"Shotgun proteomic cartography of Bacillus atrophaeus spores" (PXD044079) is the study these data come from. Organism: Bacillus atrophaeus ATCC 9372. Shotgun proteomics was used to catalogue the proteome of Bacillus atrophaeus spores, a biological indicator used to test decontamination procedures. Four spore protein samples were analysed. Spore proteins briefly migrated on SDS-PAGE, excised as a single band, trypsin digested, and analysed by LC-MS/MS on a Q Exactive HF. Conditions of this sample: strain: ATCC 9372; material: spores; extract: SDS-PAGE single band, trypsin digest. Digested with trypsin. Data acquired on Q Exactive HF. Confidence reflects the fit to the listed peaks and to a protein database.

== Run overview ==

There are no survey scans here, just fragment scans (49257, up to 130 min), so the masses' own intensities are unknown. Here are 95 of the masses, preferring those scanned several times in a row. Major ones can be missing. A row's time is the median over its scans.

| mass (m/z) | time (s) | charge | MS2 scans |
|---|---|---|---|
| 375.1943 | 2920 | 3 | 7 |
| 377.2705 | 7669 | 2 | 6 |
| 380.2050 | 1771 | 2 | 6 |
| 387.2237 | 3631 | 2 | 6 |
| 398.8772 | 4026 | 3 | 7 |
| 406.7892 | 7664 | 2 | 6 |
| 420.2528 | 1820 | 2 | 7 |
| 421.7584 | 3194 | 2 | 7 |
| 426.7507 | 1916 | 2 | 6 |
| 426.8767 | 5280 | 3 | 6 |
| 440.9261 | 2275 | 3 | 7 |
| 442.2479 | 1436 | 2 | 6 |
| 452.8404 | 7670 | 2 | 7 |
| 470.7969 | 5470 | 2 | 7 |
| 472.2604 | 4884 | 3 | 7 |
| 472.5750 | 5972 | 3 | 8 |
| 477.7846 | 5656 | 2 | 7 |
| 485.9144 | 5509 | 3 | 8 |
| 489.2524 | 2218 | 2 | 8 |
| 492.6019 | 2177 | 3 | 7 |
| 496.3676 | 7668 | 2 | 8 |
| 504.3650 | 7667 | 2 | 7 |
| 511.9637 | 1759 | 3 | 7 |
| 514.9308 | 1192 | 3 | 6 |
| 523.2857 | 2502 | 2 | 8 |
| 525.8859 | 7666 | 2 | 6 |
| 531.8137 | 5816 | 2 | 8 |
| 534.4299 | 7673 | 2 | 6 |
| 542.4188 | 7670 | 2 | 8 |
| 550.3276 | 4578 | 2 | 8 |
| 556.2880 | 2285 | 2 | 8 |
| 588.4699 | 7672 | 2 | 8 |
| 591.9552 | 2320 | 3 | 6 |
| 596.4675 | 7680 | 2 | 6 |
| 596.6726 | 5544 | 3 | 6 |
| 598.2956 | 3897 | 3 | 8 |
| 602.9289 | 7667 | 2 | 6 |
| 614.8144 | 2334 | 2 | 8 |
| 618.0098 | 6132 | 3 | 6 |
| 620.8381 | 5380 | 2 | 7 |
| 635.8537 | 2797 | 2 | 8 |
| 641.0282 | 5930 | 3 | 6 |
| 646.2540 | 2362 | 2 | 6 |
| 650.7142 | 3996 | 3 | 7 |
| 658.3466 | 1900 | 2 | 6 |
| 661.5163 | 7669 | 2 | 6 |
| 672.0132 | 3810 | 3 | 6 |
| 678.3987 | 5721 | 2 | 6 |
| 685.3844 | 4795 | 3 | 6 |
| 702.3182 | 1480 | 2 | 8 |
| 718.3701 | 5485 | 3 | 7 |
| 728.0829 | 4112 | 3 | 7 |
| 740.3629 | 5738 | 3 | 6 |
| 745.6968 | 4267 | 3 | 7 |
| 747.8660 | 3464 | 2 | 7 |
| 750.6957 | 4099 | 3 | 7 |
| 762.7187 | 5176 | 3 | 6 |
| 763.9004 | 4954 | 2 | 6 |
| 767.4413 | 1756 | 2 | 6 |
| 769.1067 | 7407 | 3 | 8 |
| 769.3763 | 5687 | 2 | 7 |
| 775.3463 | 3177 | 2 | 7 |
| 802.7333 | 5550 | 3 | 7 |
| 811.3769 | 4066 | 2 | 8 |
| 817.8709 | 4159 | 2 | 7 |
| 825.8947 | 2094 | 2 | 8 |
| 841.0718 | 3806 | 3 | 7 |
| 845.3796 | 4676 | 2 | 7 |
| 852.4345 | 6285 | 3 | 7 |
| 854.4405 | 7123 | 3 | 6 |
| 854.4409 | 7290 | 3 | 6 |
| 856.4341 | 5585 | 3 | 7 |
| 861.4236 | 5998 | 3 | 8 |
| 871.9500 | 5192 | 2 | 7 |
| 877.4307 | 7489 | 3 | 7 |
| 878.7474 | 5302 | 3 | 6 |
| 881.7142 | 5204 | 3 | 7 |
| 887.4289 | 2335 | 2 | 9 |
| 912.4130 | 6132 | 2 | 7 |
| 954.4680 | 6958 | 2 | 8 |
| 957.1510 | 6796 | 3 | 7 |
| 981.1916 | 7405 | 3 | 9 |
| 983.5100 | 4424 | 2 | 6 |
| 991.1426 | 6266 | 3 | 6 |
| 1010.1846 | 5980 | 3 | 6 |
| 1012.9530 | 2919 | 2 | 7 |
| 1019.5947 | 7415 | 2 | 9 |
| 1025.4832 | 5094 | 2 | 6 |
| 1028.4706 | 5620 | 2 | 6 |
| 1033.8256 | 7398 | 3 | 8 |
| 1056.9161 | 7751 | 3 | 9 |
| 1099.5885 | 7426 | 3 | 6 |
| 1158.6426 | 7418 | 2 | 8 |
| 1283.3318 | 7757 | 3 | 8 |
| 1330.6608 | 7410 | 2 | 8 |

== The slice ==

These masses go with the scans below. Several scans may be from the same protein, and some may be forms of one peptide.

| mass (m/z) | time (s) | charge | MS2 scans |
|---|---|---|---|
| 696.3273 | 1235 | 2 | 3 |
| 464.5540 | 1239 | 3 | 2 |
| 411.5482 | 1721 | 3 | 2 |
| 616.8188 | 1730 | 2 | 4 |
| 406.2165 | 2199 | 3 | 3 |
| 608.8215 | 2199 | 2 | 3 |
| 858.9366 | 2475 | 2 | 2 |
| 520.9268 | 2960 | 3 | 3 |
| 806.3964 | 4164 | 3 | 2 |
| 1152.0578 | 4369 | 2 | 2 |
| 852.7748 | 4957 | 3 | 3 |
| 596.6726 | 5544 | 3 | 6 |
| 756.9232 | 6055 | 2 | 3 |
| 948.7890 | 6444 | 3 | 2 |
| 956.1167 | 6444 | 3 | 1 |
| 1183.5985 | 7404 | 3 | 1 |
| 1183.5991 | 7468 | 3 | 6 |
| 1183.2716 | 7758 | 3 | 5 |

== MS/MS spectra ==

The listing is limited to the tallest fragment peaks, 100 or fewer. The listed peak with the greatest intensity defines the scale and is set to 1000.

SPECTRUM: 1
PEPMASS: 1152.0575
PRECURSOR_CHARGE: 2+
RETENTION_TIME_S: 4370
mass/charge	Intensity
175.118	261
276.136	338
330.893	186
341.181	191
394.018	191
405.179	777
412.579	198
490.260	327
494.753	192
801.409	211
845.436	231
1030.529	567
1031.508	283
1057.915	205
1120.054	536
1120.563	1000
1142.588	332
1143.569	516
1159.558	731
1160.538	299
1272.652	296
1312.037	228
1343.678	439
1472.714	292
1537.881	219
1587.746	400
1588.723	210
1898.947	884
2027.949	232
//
Likeliest peptide: M[+15.9949]KEPTLDEAIEGQQQVTVDR (probable, 90%)
Protein: DEAD-box ATP-dependent RNA helicase CshA (cshA, A0ABM5M4I0)
Matched peaks: y(1) at 175.118, y(4) at 490.260, y(7) at 845.436, y(9) at 1030.529, y(10) at 1159.558, y(11) at 1272.652, y(12) at 1343.678, y(13) at 1472.714, y(14) at 1587.746, y(17) at 1898.947, y(18) at 2027.949, b(2) at 276.136, b(3) at 405.179, b(3)-CH4SO at 341.181, p-CH4SO++ at 1120.054, p-NH3++ at 1143.569, p-CH4SO++ M+1 at 1120.563

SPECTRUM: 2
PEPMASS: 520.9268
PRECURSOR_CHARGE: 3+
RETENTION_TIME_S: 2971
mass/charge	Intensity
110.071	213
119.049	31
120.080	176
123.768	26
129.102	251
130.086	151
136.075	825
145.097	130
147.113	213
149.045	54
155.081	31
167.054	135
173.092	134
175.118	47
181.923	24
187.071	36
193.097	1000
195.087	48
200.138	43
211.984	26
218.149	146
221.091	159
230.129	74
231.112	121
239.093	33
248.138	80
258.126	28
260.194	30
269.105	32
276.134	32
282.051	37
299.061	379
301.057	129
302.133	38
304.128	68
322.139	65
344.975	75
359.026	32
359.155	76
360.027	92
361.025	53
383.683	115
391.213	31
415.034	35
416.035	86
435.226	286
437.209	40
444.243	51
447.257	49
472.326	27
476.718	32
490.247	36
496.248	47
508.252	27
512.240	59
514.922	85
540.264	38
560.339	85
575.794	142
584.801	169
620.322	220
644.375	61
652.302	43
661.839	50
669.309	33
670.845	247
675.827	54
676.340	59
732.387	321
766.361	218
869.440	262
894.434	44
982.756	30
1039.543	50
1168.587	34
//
Likeliest peptide: GYTAEGIHGDLTQAK (secure, 99%)
Protein: DEAD-box ATP-dependent RNA helicase CshA (cshA, A0ABM5M4I0)
Matched peaks: y(1) at 147.113, y(2) at 218.149, y(4) at 447.257, y(5) at 560.339, y(7) at 732.387, y(8) at 869.440, y(8)++ at 435.226, y(10) at 1039.543, y(11) at 1168.587, y(11)++ at 584.801, y(12)++ at 620.322, y(13)++ at 670.845, b(2) at 221.091, b(3) at 322.139, y(1)-H2O at 129.102, y(1)-NH3 at 130.086, y(2)-H2O at 200.138, y(11)-H2O++ at 575.794, y(13)-H2O++ at 661.839, b(3)-H2O at 304.128, a(2) at 193.097, p-H2O+++ at 514.922, internal TA-CO at 145.097, internal TA-H2O at 155.081, internal TA at 173.092, internal EG at 187.071, internal HG at 195.087, internal TAE at 302.133, internal TAEG at 359.155, imm. H at 110.071, imm. Y at 136.075

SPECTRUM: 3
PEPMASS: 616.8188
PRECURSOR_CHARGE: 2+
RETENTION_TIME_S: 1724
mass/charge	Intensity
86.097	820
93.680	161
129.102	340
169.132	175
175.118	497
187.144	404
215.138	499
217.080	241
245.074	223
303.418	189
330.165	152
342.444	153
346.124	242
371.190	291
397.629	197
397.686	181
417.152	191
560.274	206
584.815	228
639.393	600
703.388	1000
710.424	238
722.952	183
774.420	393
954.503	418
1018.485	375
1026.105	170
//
Likeliest peptide: LTDEAPM[+15.9949]VGKR (secure, 99%)
Protein: DEAD-box ATP-dependent RNA helicase CshA (cshA, A0ABM5M4I0)
Matched peaks: y(1) at 175.118, y(6) at 703.388, y(7) at 774.420, y(9) at 1018.485, y(10)++ at 560.274, b(2) at 215.138, b(3) at 330.165, y(6)-CH4SO at 639.393, y(7)-CH4SO at 710.424, a(2) at 187.144, p-CH4SO++ at 584.815, internal TD at 217.080, internal DE at 245.074, internal TDE at 346.124, imm. L/I at 86.097

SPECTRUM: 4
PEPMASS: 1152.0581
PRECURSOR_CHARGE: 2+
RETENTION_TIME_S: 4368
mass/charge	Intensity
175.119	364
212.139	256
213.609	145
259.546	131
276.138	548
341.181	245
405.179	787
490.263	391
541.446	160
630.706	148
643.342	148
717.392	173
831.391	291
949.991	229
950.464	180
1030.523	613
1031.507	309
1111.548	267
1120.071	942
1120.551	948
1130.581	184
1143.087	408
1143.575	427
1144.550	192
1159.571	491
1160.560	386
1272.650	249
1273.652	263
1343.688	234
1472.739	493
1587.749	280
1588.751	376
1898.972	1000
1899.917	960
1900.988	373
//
Same precursor as scan 1 and at about the same time. The peaks in common include that scan's y(4), y(9), y(10), y(11), y(12), y(13), y(14) and y(17).
Likeliest peptide: M[+15.9949]KEPTLDEAIEGQQQVTVDR (secure, 99%)
Protein: DEAD-box ATP-dependent RNA helicase CshA (cshA, A0ABM5M4I0)
Matched peaks: y(1) at 175.119, y(4) at 490.263, y(6) at 717.392, y(9) at 1030.523, y(10) at 1159.571, y(11) at 1272.650, y(12) at 1343.688, y(13) at 1472.739, y(14) at 1587.749, y(17) at 1898.972, y(17)++ at 949.991, b(2) at 276.138, b(3) at 405.179, b(7) at 831.391, b(10) at 1144.550, b(2)-CH4SO at 212.139, b(3)-CH4SO at 341.181, p-CH4SO++ at 1120.071, y(11) M+1 at 1273.652, y(14) M+1 at 1588.751

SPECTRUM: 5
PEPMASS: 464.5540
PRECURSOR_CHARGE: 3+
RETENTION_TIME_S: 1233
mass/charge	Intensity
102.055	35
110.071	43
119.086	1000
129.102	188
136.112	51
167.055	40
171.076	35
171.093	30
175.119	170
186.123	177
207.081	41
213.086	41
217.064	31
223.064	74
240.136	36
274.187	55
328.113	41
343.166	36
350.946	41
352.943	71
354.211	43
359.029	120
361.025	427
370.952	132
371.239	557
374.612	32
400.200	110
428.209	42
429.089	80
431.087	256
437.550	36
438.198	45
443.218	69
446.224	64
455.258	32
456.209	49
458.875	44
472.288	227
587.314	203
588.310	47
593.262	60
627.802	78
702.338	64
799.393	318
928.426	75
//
Likeliest peptide: M[+15.9949]STKEPDDTPVR (secure, 99%)
Protein: DEAD-box ATP-dependent RNA helicase CshA (cshA, A0ABM5M4I0)
Matched peaks: y(1) at 175.119, y(2) at 274.187, y(3) at 371.239, y(3)++ at 186.123, y(4) at 472.288, y(5) at 587.314, y(6) at 702.338, y(7) at 799.393, y(7)++ at 400.200, b(5) at 593.262, y(3)-NH3 at 354.211, y(4)-NH3 at 455.258, y(8)-NH3++ at 456.209, b(2)-CH4SO at 171.076, b(2)-H2O at 217.064, a(2) at 207.081, p-CH4SO+++ at 443.218, p-NH3+++ at 458.875, internal PD at 213.086, internal PDD at 328.113, internal STKE at 446.224, imm. E at 102.055

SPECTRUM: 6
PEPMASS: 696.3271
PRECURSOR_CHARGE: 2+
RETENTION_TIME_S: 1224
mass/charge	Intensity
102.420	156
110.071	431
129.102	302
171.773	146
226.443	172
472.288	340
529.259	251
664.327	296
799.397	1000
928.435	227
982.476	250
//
Likeliest peptide: M[+15.9949]STKEPDDTPVR (probable, 90%)
Protein: DEAD-box ATP-dependent RNA helicase CshA (cshA, A0ABM5M4I0)
Matched peaks: y(4) at 472.288, y(7) at 799.397, y(8) at 928.435, b(5)-CH4SO at 529.259, p-CH4SO++ at 664.327

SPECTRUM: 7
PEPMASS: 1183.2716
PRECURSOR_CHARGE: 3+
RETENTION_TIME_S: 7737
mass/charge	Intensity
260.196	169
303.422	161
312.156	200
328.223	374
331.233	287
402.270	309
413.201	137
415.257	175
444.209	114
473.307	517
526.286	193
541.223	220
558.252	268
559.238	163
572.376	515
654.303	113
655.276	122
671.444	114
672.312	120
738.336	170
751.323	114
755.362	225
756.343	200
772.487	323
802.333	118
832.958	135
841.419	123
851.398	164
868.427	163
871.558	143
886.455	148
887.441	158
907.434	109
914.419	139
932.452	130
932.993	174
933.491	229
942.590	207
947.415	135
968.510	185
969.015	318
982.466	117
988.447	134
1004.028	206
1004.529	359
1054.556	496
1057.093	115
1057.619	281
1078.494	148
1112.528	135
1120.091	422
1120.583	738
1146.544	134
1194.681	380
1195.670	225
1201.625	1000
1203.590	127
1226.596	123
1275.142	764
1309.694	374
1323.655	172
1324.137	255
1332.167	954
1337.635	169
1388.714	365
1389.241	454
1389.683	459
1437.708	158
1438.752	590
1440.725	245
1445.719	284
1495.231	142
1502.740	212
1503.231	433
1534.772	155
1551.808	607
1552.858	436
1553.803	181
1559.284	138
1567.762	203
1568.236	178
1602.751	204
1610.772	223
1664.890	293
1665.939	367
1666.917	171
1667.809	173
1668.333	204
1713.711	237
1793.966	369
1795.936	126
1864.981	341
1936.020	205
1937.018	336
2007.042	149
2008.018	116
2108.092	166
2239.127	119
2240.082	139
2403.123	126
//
Likeliest peptide: TIISENNLNFYMTAAAELLEDHDAVTVVAAAIK (secure, 99%)
Protein: DEAD-box ATP-dependent RNA helicase CshA (cshA, A0ABM5M4I0)
Matched peaks: y(2) at 260.196, y(3) at 331.233, y(4) at 402.270, y(5) at 473.307, y(6) at 572.376, y(7) at 671.444, y(8) at 772.487, y(9) at 871.558, y(10) at 942.590, y(11) at 1057.619, y(12) at 1194.681, y(13) at 1309.694, y(14) at 1438.752, y(15) at 1551.808, y(16) at 1664.890, y(16)++ at 832.958, y(17) at 1793.966, y(18) at 1864.981, y(18)++ at 932.993, y(19) at 1936.020, y(19)++ at 968.510, y(20) at 2007.042, y(20)++ at 1004.028, y(21) at 2108.092, y(21)++ at 1054.556, y(22)++ at 1120.091, y(23)++ at 1201.625, y(24)++ at 1275.142, y(25)++ at 1332.167, y(26)++ at 1388.714, y(27)++ at 1445.719, y(28)++ at 1502.740, y(30)++ at 1610.772, b(3) at 328.223, b(4) at 415.257, b(20) at 2239.127, y(15)-NH3 at 1534.772, y(25)-NH3++ at 1323.655, b(5)-H2O at 526.286, b(7)-NH3 at 755.362, b(8)-NH3 at 868.427, b(9)-NH3 at 982.466, internal ISEN at 444.209, y(18)++ M+1 at 933.491, y(19)++ M+1 at 969.015, y(20)++ M+1 at 1004.529, y(22)++ M+1 at 1120.583, y(28)++ M+1 at 1503.231, y(19) M+1 at 1937.018

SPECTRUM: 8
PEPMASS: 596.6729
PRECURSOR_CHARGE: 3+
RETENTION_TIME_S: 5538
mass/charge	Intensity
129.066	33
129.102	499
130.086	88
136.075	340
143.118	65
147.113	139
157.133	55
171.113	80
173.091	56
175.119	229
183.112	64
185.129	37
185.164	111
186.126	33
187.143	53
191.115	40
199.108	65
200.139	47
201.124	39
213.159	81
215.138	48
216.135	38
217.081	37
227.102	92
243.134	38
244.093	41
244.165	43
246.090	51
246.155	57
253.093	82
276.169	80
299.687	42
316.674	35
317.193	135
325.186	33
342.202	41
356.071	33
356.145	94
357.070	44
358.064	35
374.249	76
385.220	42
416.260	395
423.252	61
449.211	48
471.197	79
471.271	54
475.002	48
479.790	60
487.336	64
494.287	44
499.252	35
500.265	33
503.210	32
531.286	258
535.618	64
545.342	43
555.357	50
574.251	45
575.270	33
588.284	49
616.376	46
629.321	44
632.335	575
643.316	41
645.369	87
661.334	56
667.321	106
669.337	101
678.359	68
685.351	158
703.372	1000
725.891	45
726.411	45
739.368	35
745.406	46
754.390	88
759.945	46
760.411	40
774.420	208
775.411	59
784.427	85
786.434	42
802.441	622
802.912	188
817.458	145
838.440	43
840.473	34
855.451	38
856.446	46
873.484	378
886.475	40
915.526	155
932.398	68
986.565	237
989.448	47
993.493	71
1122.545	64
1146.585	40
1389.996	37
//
Likeliest peptide: FKQGAIEVLVATDVAAR (secure, 99%)
Protein: DEAD-box ATP-dependent RNA helicase CshA (cshA, A0ABM5M4I0)
Matched peaks: y(1) at 175.119, y(2) at 246.155, y(3) at 317.193, y(4) at 416.260, y(5) at 531.286, y(6) at 632.335, y(6)++ at 316.674, y(7) at 703.372, y(8) at 802.441, y(9) at 915.526, b(2) at 276.169, b(6) at 645.369, b(7) at 774.420, b(8) at 873.484, b(9) at 986.565, y(8)-H2O at 784.427, b(8)-NH3 at 856.446, b(13)-NH3++ at 678.359, internal GA at 129.066, internal VA-CO at 143.118, internal AI-CO at 157.133, internal VA at 171.113, internal AT at 173.091, internal AI at 185.129, internal VL-CO at 185.164, internal VL at 213.159, internal IE-CO at 215.138, internal TD at 217.081, internal IE at 243.134, internal IEV at 342.202, internal KQGA at 385.220

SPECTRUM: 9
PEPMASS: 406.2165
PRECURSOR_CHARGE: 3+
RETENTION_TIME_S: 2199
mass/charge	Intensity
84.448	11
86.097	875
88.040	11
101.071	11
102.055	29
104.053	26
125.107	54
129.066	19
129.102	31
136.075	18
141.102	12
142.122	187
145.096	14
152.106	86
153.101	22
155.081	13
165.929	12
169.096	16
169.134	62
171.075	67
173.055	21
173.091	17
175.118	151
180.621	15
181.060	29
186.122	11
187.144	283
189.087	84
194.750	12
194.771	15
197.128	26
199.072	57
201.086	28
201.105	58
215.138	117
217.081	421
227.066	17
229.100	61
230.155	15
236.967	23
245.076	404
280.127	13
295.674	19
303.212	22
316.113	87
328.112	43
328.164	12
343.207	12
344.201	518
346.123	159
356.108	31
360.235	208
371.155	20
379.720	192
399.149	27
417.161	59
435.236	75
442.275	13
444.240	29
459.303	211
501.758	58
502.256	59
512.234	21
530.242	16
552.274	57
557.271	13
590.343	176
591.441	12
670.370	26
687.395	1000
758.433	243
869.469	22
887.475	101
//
Against scan 3, this peptide measures about 16.00 Da lighter. Shared peaks include scan 3's b(2) and y(1). Shifted by that mass, divided by the ion's charge: that scan's y(6) to 687.395, y(7) to 758.433, y(10)++ to 552.274.
Likeliest peptide: LTDEAPMVGKR (secure, 99%)
Protein: DEAD-box ATP-dependent RNA helicase CshA (cshA, A0ABM5M4I0)
Matched peaks: y(1) at 175.118, y(2) at 303.212, y(3) at 360.235, y(3)++ at 180.621, y(4) at 459.303, y(4)++ at 230.155, y(5) at 590.343, y(5)++ at 295.674, y(6) at 687.395, y(6)++ at 344.201, y(7) at 758.433, y(7)++ at 379.720, y(8) at 887.475, y(8)++ at 444.240, y(9)++ at 501.758, y(10)++ at 552.274, b(2) at 215.138, b(5) at 530.242, y(3)-NH3 at 343.207, y(4)-NH3 at 442.275, y(6)-NH3 at 670.370, y(8)-H2O at 869.469, y(8)-H2O++ at 435.236, b(2)-H2O at 197.128, b(5)-H2O at 512.234, a(2) at 187.144, internal AP-CO at 141.102, internal AP at 169.096, internal EA-CO at 173.091, internal GK at 186.122, internal TD-CO at 189.087, internal TD-H2O at 199.072, internal EA at 201.086, internal PM-CO at 201.105, internal TD at 217.081, internal DE-H2O at 227.066, internal PM at 229.100, internal DE at 245.076, internal DEA at 316.113, internal TDE-H2O at 328.112, internal TDE at 346.123, internal TDEA at 417.161, imm. L/I at 86.097, imm. D at 88.040, imm. E at 102.055, imm. M at 104.053, y(9)++ M+1 at 502.256

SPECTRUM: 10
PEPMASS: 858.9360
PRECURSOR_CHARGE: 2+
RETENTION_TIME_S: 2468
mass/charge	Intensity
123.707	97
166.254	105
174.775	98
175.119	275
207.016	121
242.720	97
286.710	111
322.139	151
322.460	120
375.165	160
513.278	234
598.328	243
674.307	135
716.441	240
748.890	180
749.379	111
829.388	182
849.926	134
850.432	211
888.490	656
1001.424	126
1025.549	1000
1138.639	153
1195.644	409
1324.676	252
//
Against scan 2, this peptide measures about 156.10 Da heavier. Recurring here: scan 2's b(3). Moved by the same mass, divided by the ion's charge: that scan's y(5) to 716.441 (y(6) here), y(7) to 888.490 (y(8) here), y(8) to 1025.549 (y(9) here), y(8)++ to 513.278 (y(9)++ here), y(10) to 1195.644 (y(11) here).
Likeliest peptide: GYTAEGIHGDLTQAKR (secure, 99%)
Protein: DEAD-box ATP-dependent RNA helicase CshA (cshA, A0ABM5M4I0)
Matched peaks: y(1) at 175.119, y(6) at 716.441, y(8) at 888.490, y(9) at 1025.549, y(9)++ at 513.278, y(10) at 1138.639, y(11) at 1195.644, y(11)++ at 598.328, y(12) at 1324.676, y(14)++ at 748.890, b(3) at 322.139, b(8) at 829.388, b(10) at 1001.424, b(4)-H2O at 375.165, b(7)-H2O at 674.307, p-H2O++ at 849.926, p-NH3++ at 850.432

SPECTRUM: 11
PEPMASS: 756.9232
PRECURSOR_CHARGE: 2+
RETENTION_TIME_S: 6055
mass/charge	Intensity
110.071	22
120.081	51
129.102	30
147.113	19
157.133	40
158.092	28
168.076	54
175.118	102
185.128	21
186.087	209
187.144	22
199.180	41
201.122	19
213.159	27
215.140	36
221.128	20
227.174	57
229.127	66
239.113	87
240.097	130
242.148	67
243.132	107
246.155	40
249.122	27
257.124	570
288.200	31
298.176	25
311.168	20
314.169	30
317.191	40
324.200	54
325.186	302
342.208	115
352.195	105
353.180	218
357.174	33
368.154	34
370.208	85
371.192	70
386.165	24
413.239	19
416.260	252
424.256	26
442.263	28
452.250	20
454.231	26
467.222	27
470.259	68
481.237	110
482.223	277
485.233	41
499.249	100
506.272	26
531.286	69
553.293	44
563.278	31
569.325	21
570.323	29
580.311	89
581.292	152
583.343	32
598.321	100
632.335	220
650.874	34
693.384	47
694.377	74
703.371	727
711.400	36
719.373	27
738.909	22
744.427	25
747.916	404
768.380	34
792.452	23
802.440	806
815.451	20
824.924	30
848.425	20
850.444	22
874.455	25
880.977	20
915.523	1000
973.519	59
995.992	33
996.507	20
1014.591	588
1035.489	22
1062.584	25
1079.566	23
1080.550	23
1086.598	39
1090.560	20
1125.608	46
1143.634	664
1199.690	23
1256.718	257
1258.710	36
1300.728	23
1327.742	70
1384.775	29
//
Relative to scan 8, this peptide measures about 275.17 Da lighter. Shared peaks include scan 8's y(2), y(3), y(4), y(5), y(6), y(7), y(8) and y(9). Moved by the same mass: scan 8's b(6) to 370.208 (b(4) here), b(7) to 499.249 (b(5) here), b(8) to 598.321 (b(6) here), b(9) to 711.400 (b(7) here).
Likeliest peptide: QGAIEVLVATDVAAR (secure, 99%)
Protein: DEAD-box ATP-dependent RNA helicase CshA (cshA, A0ABM5M4I0)
Matched peaks: y(1) at 175.118, y(2) at 246.155, y(3) at 317.191, y(4) at 416.260, y(5) at 531.286, y(6) at 632.335, y(7) at 703.371, y(8) at 802.440, y(9) at 915.523, y(10) at 1014.591, y(11) at 1143.634, y(12) at 1256.718, y(13) at 1327.742, y(14) at 1384.775, b(2) at 186.087, b(3) at 257.124, b(4) at 370.208, b(5) at 499.249, b(6) at 598.321, b(7) at 711.400, b(2)-H2O at 168.076, b(3)-H2O at 239.113, b(3)-NH3 at 240.097, b(4)-NH3 at 353.180, b(5)-H2O at 481.237, b(5)-NH3 at 482.223, b(6)-H2O at 580.311, b(6)-NH3 at 581.292, b(7)-H2O at 693.384, b(7)-NH3 at 694.377, b(8)-H2O at 792.452, b(11)-H2O at 1079.566, b(11)-NH3 at 1080.550, a(2) at 158.092, a(3) at 229.127, a(6) at 570.323, p-H2O++ at 747.916, internal AI-CO at 157.133, internal AI at 185.128, internal VL at 213.159, internal IE-CO at 215.140, internal GAI at 242.148, internal IE at 243.132, internal AIE at 314.169, internal DVAA at 357.174, internal GAIE at 371.192, internal AIEV at 413.239

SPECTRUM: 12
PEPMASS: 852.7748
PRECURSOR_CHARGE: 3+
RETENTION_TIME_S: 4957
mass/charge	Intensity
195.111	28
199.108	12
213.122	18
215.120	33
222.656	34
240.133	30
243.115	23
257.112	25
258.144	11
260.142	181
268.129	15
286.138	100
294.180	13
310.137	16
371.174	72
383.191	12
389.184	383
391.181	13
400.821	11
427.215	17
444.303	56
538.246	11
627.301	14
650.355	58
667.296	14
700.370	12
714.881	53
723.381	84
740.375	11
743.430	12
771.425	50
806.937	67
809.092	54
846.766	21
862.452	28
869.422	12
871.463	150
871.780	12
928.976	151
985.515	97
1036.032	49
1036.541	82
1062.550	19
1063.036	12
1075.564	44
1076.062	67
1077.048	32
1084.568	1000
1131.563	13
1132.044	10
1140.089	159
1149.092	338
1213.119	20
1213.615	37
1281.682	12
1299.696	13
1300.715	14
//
Likeliest peptide: MKEPTLDEAIEGQQQVTVDRLR (secure, 99%)
Protein: DEAD-box ATP-dependent RNA helicase CshA (cshA, A0ABM5M4I0)
Matched peaks: y(3) at 444.303, y(3)++ at 222.656, y(11) at 1299.696, y(11)++ at 650.355, y(12)++ at 714.881, y(13)++ at 771.425, y(14)++ at 806.937, y(15)++ at 871.463, y(16)++ at 928.976, y(17)++ at 985.515, y(18)++ at 1036.032, y(19)++ at 1084.568, y(19)+++ at 723.381, y(20)++ at 1149.092, y(21)++ at 1213.119, y(21)+++ at 809.092, b(2) at 260.142, b(3) at 389.184, b(6) at 700.370, y(11)-H2O at 1281.682, y(15)-H2O++ at 862.452, y(19)-H2O++ at 1075.564, y(19)-NH3++ at 1076.062, y(20)-H2O++ at 1140.089, b(2)-NH3 at 243.115, b(3)-H2O at 371.174, p-H2O+++ at 846.766, internal PT at 199.108, internal KE-H2O at 240.133, internal KE at 258.144, internal PTLD at 427.215, internal PTLDEA at 627.301, y(18)++ M+1 at 1036.541, y(21)++ M+1 at 1213.615

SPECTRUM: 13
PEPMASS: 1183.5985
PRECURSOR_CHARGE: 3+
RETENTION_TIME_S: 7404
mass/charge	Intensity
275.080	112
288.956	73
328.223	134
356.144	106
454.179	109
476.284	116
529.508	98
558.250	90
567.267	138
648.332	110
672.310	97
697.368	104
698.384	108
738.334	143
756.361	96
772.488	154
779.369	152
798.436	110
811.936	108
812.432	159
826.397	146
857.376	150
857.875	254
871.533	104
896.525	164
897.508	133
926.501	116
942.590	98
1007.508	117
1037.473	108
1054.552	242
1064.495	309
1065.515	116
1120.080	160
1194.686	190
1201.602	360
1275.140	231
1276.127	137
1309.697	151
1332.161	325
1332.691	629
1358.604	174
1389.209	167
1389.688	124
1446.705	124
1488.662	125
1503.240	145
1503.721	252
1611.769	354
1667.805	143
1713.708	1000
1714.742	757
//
Likeliest peptide: TIISEN[+0.9840]NLNFYMTAAAELLEDHDAVTVVAAAIK (uncertain, 45%) / TIISENN[+0.9840]LNFYMTAAAELLEDHDAVTVVAAAIK (outside chance, 30%) / TIISENNLN[+0.9840]FYMTAAAELLEDHDAVTVVAAAIK (outside chance, 10%)
These differ only in where the modification sits.
Protein: DEAD-box ATP-dependent RNA helicase CshA (cshA, A0ABM5M4I0)
Matched peaks for the first candidate: y(8) at 772.488, y(10) at 942.590, y(12) at 1194.686, y(13) at 1309.697, y(21)++ at 1054.552, y(22)++ at 1120.080, y(23)++ at 1201.602, y(24)++ at 1275.140, y(25)++ at 1332.161, y(28)++ at 1503.240, y(31)++ at 1667.805, b(3) at 328.223

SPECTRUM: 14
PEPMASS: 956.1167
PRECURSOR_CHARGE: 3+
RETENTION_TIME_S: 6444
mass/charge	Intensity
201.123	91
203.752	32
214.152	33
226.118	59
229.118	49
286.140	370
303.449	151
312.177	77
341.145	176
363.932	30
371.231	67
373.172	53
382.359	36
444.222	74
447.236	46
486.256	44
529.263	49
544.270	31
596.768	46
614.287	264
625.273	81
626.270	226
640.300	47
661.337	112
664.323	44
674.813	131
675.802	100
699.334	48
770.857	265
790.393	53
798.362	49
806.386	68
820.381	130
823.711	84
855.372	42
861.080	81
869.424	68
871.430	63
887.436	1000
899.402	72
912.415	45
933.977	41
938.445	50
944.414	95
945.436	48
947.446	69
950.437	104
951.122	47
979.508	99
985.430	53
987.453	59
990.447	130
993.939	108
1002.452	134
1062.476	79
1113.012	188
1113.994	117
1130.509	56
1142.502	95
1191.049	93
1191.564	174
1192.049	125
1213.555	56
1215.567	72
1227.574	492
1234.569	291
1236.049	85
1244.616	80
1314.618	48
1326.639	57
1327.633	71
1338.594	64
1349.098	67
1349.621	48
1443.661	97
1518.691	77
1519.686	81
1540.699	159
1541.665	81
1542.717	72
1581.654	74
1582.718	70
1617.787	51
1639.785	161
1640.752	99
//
Likeliest peptide: GLDISGVTHVYNFDVPQDPESYVHR with a sodium ion in place of a proton (+21.982 Da); the site is not settled (probable, 90%)
Protein: DEAD-box ATP-dependent RNA helicase CshA (cshA, A0ABM5M4I0)
Matched peaks: y(2) at 312.177, y(5) at 661.337, y(6) at 790.393, y(7) at 887.436, y(7)++ at 444.222, y(8) at 1002.452, y(9) at 1130.509, y(10) at 1227.574, y(10)++ at 614.287, y(11) at 1326.639, y(15)++ at 944.414, y(16)++ at 993.939, y(17)++ at 1062.476, y(18)++ at 1113.012, y(20)++ at 1191.049, y(21)++ at 1234.569, b(3) at 286.140, b(5) at 486.256, b(10) at 979.508, b(14) at 1540.699, b(14)++ at 770.857, b(15) at 1639.785, b(15)++ at 820.381, b(18)++ at 990.447, y(7)-H2O at 869.424, y(8)-NH3 at 985.430, p-NH3+++ at 950.437, internal IS at 201.123, internal PQ at 226.118, internal LD at 229.118, internal PQD at 341.145, internal DISG at 373.172, y(11) M+1 at 1327.633

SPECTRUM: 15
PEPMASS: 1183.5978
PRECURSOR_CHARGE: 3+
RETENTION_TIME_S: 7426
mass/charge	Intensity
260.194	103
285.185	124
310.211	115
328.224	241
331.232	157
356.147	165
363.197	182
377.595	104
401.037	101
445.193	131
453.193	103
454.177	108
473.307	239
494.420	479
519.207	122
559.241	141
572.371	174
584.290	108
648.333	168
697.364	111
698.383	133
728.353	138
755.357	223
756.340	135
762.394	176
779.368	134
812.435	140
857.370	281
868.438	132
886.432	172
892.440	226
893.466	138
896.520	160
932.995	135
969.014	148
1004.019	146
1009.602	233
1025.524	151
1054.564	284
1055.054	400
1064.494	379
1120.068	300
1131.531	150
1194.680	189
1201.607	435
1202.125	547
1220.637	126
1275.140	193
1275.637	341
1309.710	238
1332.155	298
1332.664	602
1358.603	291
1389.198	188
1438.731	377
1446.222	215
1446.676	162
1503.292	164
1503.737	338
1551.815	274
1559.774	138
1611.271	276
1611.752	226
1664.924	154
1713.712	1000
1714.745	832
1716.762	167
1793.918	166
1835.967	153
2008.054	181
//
Against scan 7, this peptide measures about 0.98 Da heavier. Recurring here: that scan's y(15), y(16), y(18)++, y(20)++, y(21)++, y(22)++, y(23)++ and y(24)++. Moved by the same mass, divided by the ion's charge: scan 7's y(25)++ to 1332.664, y(26)++ to 1389.198, y(27)++ to 1446.222, y(30)++ to 1611.271.
Likeliest peptide: TIISENNLN[+0.9840]FYMTAAAELLEDHDAVTVVAAAIK (favoured, 65%) / TIISENN[+0.9840]LNFYMTAAAELLEDHDAVTVVAAAIK (outside chance, 25%)
These differ only in where the modification sits.
Protein: DEAD-box ATP-dependent RNA helicase CshA (cshA, A0ABM5M4I0)
Matched peaks for the first candidate: y(2) at 260.194, y(3) at 331.232, y(5) at 473.307, y(6) at 572.371, y(12) at 1194.680, y(13) at 1309.710, y(14) at 1438.731, y(15) at 1551.815, y(16) at 1664.924, y(17) at 1793.918, y(18)++ at 932.995, y(20)++ at 1004.019, y(21)++ at 1054.564, y(22)++ at 1120.068, y(23)++ at 1201.607, y(24)++ at 1275.140, y(25)++ at 1332.664, y(26)++ at 1389.198, y(27)++ at 1446.222, y(30)++ at 1611.271, b(3) at 328.224, b(3)-H2O at 310.211, b(7)-NH3 at 755.357, b(8)-NH3 at 868.438, y(24)++ M+1 at 1275.637

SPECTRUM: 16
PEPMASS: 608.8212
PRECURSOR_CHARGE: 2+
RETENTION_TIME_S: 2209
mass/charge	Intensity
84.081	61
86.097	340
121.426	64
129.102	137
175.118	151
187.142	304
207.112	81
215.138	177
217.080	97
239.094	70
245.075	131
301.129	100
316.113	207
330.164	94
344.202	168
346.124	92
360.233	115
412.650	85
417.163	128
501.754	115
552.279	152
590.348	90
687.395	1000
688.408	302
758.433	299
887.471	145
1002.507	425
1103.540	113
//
Same neutral mass as scan 9, in a different charge state and at about the same time. Recurring here: scan 9's y(3), y(5), y(6), y(6)++, y(7), y(8), y(9)++ and y(10)++.
Likeliest peptide: LTDEAPMVGKR (secure, 99%)
Protein: DEAD-box ATP-dependent RNA helicase CshA (cshA, A0ABM5M4I0)
Matched peaks: y(1) at 175.118, y(3) at 360.233, y(5) at 590.348, y(6) at 687.395, y(6)++ at 344.202, y(7) at 758.433, y(8) at 887.471, y(9) at 1002.507, y(9)++ at 501.754, y(10) at 1103.540, y(10)++ at 552.279, b(2) at 215.138, b(3) at 330.164, a(2) at 187.142, internal TD at 217.080, internal DE at 245.075, internal DEA at 316.113, internal TDE at 346.124, internal TDEA at 417.163, imm. K-NH3 at 84.081, imm. L/I at 86.097

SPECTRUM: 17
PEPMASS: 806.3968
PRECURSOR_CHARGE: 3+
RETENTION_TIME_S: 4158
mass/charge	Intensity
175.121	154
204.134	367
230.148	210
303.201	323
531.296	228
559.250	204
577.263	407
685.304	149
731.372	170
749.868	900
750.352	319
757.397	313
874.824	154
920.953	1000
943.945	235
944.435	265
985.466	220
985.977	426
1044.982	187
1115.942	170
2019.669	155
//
Likeliest peptide: MSTKEPDDTPVRLTDEAPMVGK (probable, 90%)
Protein: DEAD-box ATP-dependent RNA helicase CshA (cshA, A0ABM5M4I0)
Matched peaks: y(2) at 204.134, y(3) at 303.201, y(5) at 531.296, y(7) at 731.372, y(14)++ at 757.397, y(17)++ at 920.953, y(18)++ at 985.466, b(5) at 577.263, b(17)++ at 943.945, b(5)-H2O at 559.250, internal TK at 230.148

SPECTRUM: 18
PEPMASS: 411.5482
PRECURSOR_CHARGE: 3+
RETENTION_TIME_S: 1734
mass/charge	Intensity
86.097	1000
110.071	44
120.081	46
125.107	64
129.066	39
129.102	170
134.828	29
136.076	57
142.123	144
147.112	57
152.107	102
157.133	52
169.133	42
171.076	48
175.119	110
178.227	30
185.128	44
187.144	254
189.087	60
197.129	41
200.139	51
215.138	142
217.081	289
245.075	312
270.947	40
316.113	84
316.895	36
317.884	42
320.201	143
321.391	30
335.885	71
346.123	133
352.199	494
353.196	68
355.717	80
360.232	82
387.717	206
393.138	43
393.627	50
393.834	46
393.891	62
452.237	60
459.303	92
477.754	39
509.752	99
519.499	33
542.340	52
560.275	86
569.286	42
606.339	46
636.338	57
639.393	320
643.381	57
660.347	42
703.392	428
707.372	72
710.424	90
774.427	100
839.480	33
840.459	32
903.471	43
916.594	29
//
The same neutral mass as scan 3, in a different charge state and at about the same time. Shared peaks include that scan's b(2), y(1), y(6), y(7) and y(10)++.
Likeliest peptide: LTDEAPM[+15.9949]VGKR (secure, 99%)
Protein: DEAD-box ATP-dependent RNA helicase CshA (cshA, A0ABM5M4I0)
Matched peaks: y(1) at 175.119, y(3) at 360.232, y(4) at 459.303, y(5) at 606.339, y(6) at 703.392, y(6)++ at 352.199, y(7) at 774.427, y(7)++ at 387.717, y(8) at 903.471, y(8)++ at 452.237, y(9)++ at 509.752, y(10)++ at 560.275, b(2) at 215.138, y(5)-CH4SO at 542.340, y(6)-CH4SO at 639.393, y(6)-CH4SO++ at 320.201, y(7)-CH4SO at 710.424, y(7)-CH4SO++ at 355.717, y(9)-CH4SO++ at 477.754, b(2)-H2O at 197.129, a(2) at 187.144, internal TD-CO at 189.087, internal TD at 217.081, internal DE at 245.075, internal DEA at 316.113, internal TDE at 346.123, imm. L/I at 86.097

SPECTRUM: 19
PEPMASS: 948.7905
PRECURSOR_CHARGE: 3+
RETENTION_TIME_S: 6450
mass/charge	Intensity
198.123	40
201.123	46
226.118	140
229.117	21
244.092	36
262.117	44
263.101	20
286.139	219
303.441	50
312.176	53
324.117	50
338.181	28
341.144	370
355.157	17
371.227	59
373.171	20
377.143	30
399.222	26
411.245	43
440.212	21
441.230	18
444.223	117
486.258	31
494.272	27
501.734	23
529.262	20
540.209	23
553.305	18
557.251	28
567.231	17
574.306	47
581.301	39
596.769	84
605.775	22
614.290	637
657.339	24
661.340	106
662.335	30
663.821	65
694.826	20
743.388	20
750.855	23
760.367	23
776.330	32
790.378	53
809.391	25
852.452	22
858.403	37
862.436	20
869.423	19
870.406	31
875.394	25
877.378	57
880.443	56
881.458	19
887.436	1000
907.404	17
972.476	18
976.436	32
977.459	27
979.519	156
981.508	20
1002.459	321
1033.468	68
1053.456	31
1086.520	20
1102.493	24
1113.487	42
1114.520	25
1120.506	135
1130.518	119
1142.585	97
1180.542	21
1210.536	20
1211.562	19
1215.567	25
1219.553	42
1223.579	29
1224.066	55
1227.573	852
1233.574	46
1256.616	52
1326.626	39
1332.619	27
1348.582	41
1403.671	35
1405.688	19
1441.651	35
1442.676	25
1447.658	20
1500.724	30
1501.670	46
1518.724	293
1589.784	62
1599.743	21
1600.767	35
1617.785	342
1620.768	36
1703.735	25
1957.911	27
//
Compared with scan 14, the neutral mass is about 21.98 Da lighter. Shared peaks include that scan's y(6), y(7), y(7)++, y(8), y(9), y(10), y(10)++ and y(11). Moved by the same mass, divided by the ion's charge: that scan's b(14) to 1518.724, b(15) to 1617.785, b(15)++ to 809.391, y(21)++ to 1223.579.
Likeliest peptide: GLDISGVTHVYNFDVPQDPESYVHR (secure, 99%)
Protein: DEAD-box ATP-dependent RNA helicase CshA (cshA, A0ABM5M4I0)
Matched peaks: y(2) at 312.176, y(3) at 411.245, y(4) at 574.306, y(5) at 661.340, y(6) at 790.378, y(7) at 887.436, y(7)++ at 444.223, y(8) at 1002.459, y(8)++ at 501.734, y(9) at 1130.518, y(10) at 1227.573, y(10)++ at 614.290, y(11) at 1326.626, y(11)++ at 663.821, y(12) at 1441.651, y(21)++ at 1223.579, b(3) at 286.139, b(4) at 399.222, b(5) at 486.258, b(8) at 743.388, b(9) at 880.443, b(10) at 979.519, b(11) at 1142.585, b(12) at 1256.616, b(13) at 1403.671, b(14) at 1518.724, b(15) at 1617.785, b(15)++ at 809.391, b(18) at 1957.911, y(7)-H2O at 869.423, y(7)-NH3 at 870.406, y(9)-NH3 at 1113.487, y(9)-NH3++ at 557.251, y(10)-NH3 at 1210.536, y(10)-NH3++ at 605.775, b(9)-H2O at 862.436, b(14)-H2O at 1500.724, b(14)-NH3 at 1501.670, b(14)-H2O++ at 750.855, b(15)-NH3 at 1600.767, a(4) at 371.227, a(9) at 852.452, a(15) at 1589.784, internal PQ-CO at 198.123, internal IS at 201.123, internal PQ at 226.118, internal LD at 229.117, internal QD at 244.092, internal NF at 262.117, internal FD at 263.101, internal VTH at 338.181, internal PQD at 341.144, internal DISG at 373.171, internal NFD at 377.143, internal DVPQ at 440.212, internal YNFD at 540.209

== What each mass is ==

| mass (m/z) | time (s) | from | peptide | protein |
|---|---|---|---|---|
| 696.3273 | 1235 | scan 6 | M[+15.9949]STKEPDDTPVR | cshA |
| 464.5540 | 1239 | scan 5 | M[+15.9949]STKEPDDTPVR | cshA |
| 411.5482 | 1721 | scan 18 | LTDEAPM[+15.9949]VGKR | cshA |
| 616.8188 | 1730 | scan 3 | LTDEAPM[+15.9949]VGKR | cshA |
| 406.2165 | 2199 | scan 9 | LTDEAPMVGKR | cshA |
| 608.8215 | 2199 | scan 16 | LTDEAPMVGKR | cshA |
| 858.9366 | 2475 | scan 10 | GYTAEGIHGDLTQAKR | cshA |
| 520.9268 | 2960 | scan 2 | GYTAEGIHGDLTQAK | cshA |
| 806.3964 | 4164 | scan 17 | MSTKEPDDTPVRLTDEAPMVGK | cshA |
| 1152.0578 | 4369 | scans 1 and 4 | M[+15.9949]KEPTLDEAIEGQQQVTVDR | cshA |
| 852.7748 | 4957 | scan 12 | MKEPTLDEAIEGQQQVTVDRLR | cshA |
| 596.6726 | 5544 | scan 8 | FKQGAIEVLVATDVAAR | cshA |
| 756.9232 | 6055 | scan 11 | QGAIEVLVATDVAAR | cshA |
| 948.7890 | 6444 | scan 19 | GLDISGVTHVYNFDVPQDPESYVHR | cshA |
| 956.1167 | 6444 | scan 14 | GLDISGVTHVYNFDVPQDPESYVHR with a sodium ion in place of a proton (+21.982 Da); the site is not settled | cshA |
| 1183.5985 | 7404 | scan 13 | TIISEN[+0.9840]NLNFYMTAAAELLEDHDAVTVVAAAIK (site uncertain) | cshA |
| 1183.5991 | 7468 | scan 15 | TIISENNLN[+0.9840]FYMTAAAELLEDHDAVTVVAAAIK (site uncertain) | cshA |
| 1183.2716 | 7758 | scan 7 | TIISENNLNFYMTAAAELLEDHDAVTVVAAAIK | cshA |

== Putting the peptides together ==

- Scans 1, 2, 3, 4, 5, 6, 7, 8, 9, 10, 11, 12, 13, 14, 15, 16, 17, 18 and 19: 11 peptides of DEAD-box ATP-dependent RNA helicase CshA (cshA, A0ABM5M4I0). These scans cover residues 265-280, 287-328 and 367-444 of its 497 residues.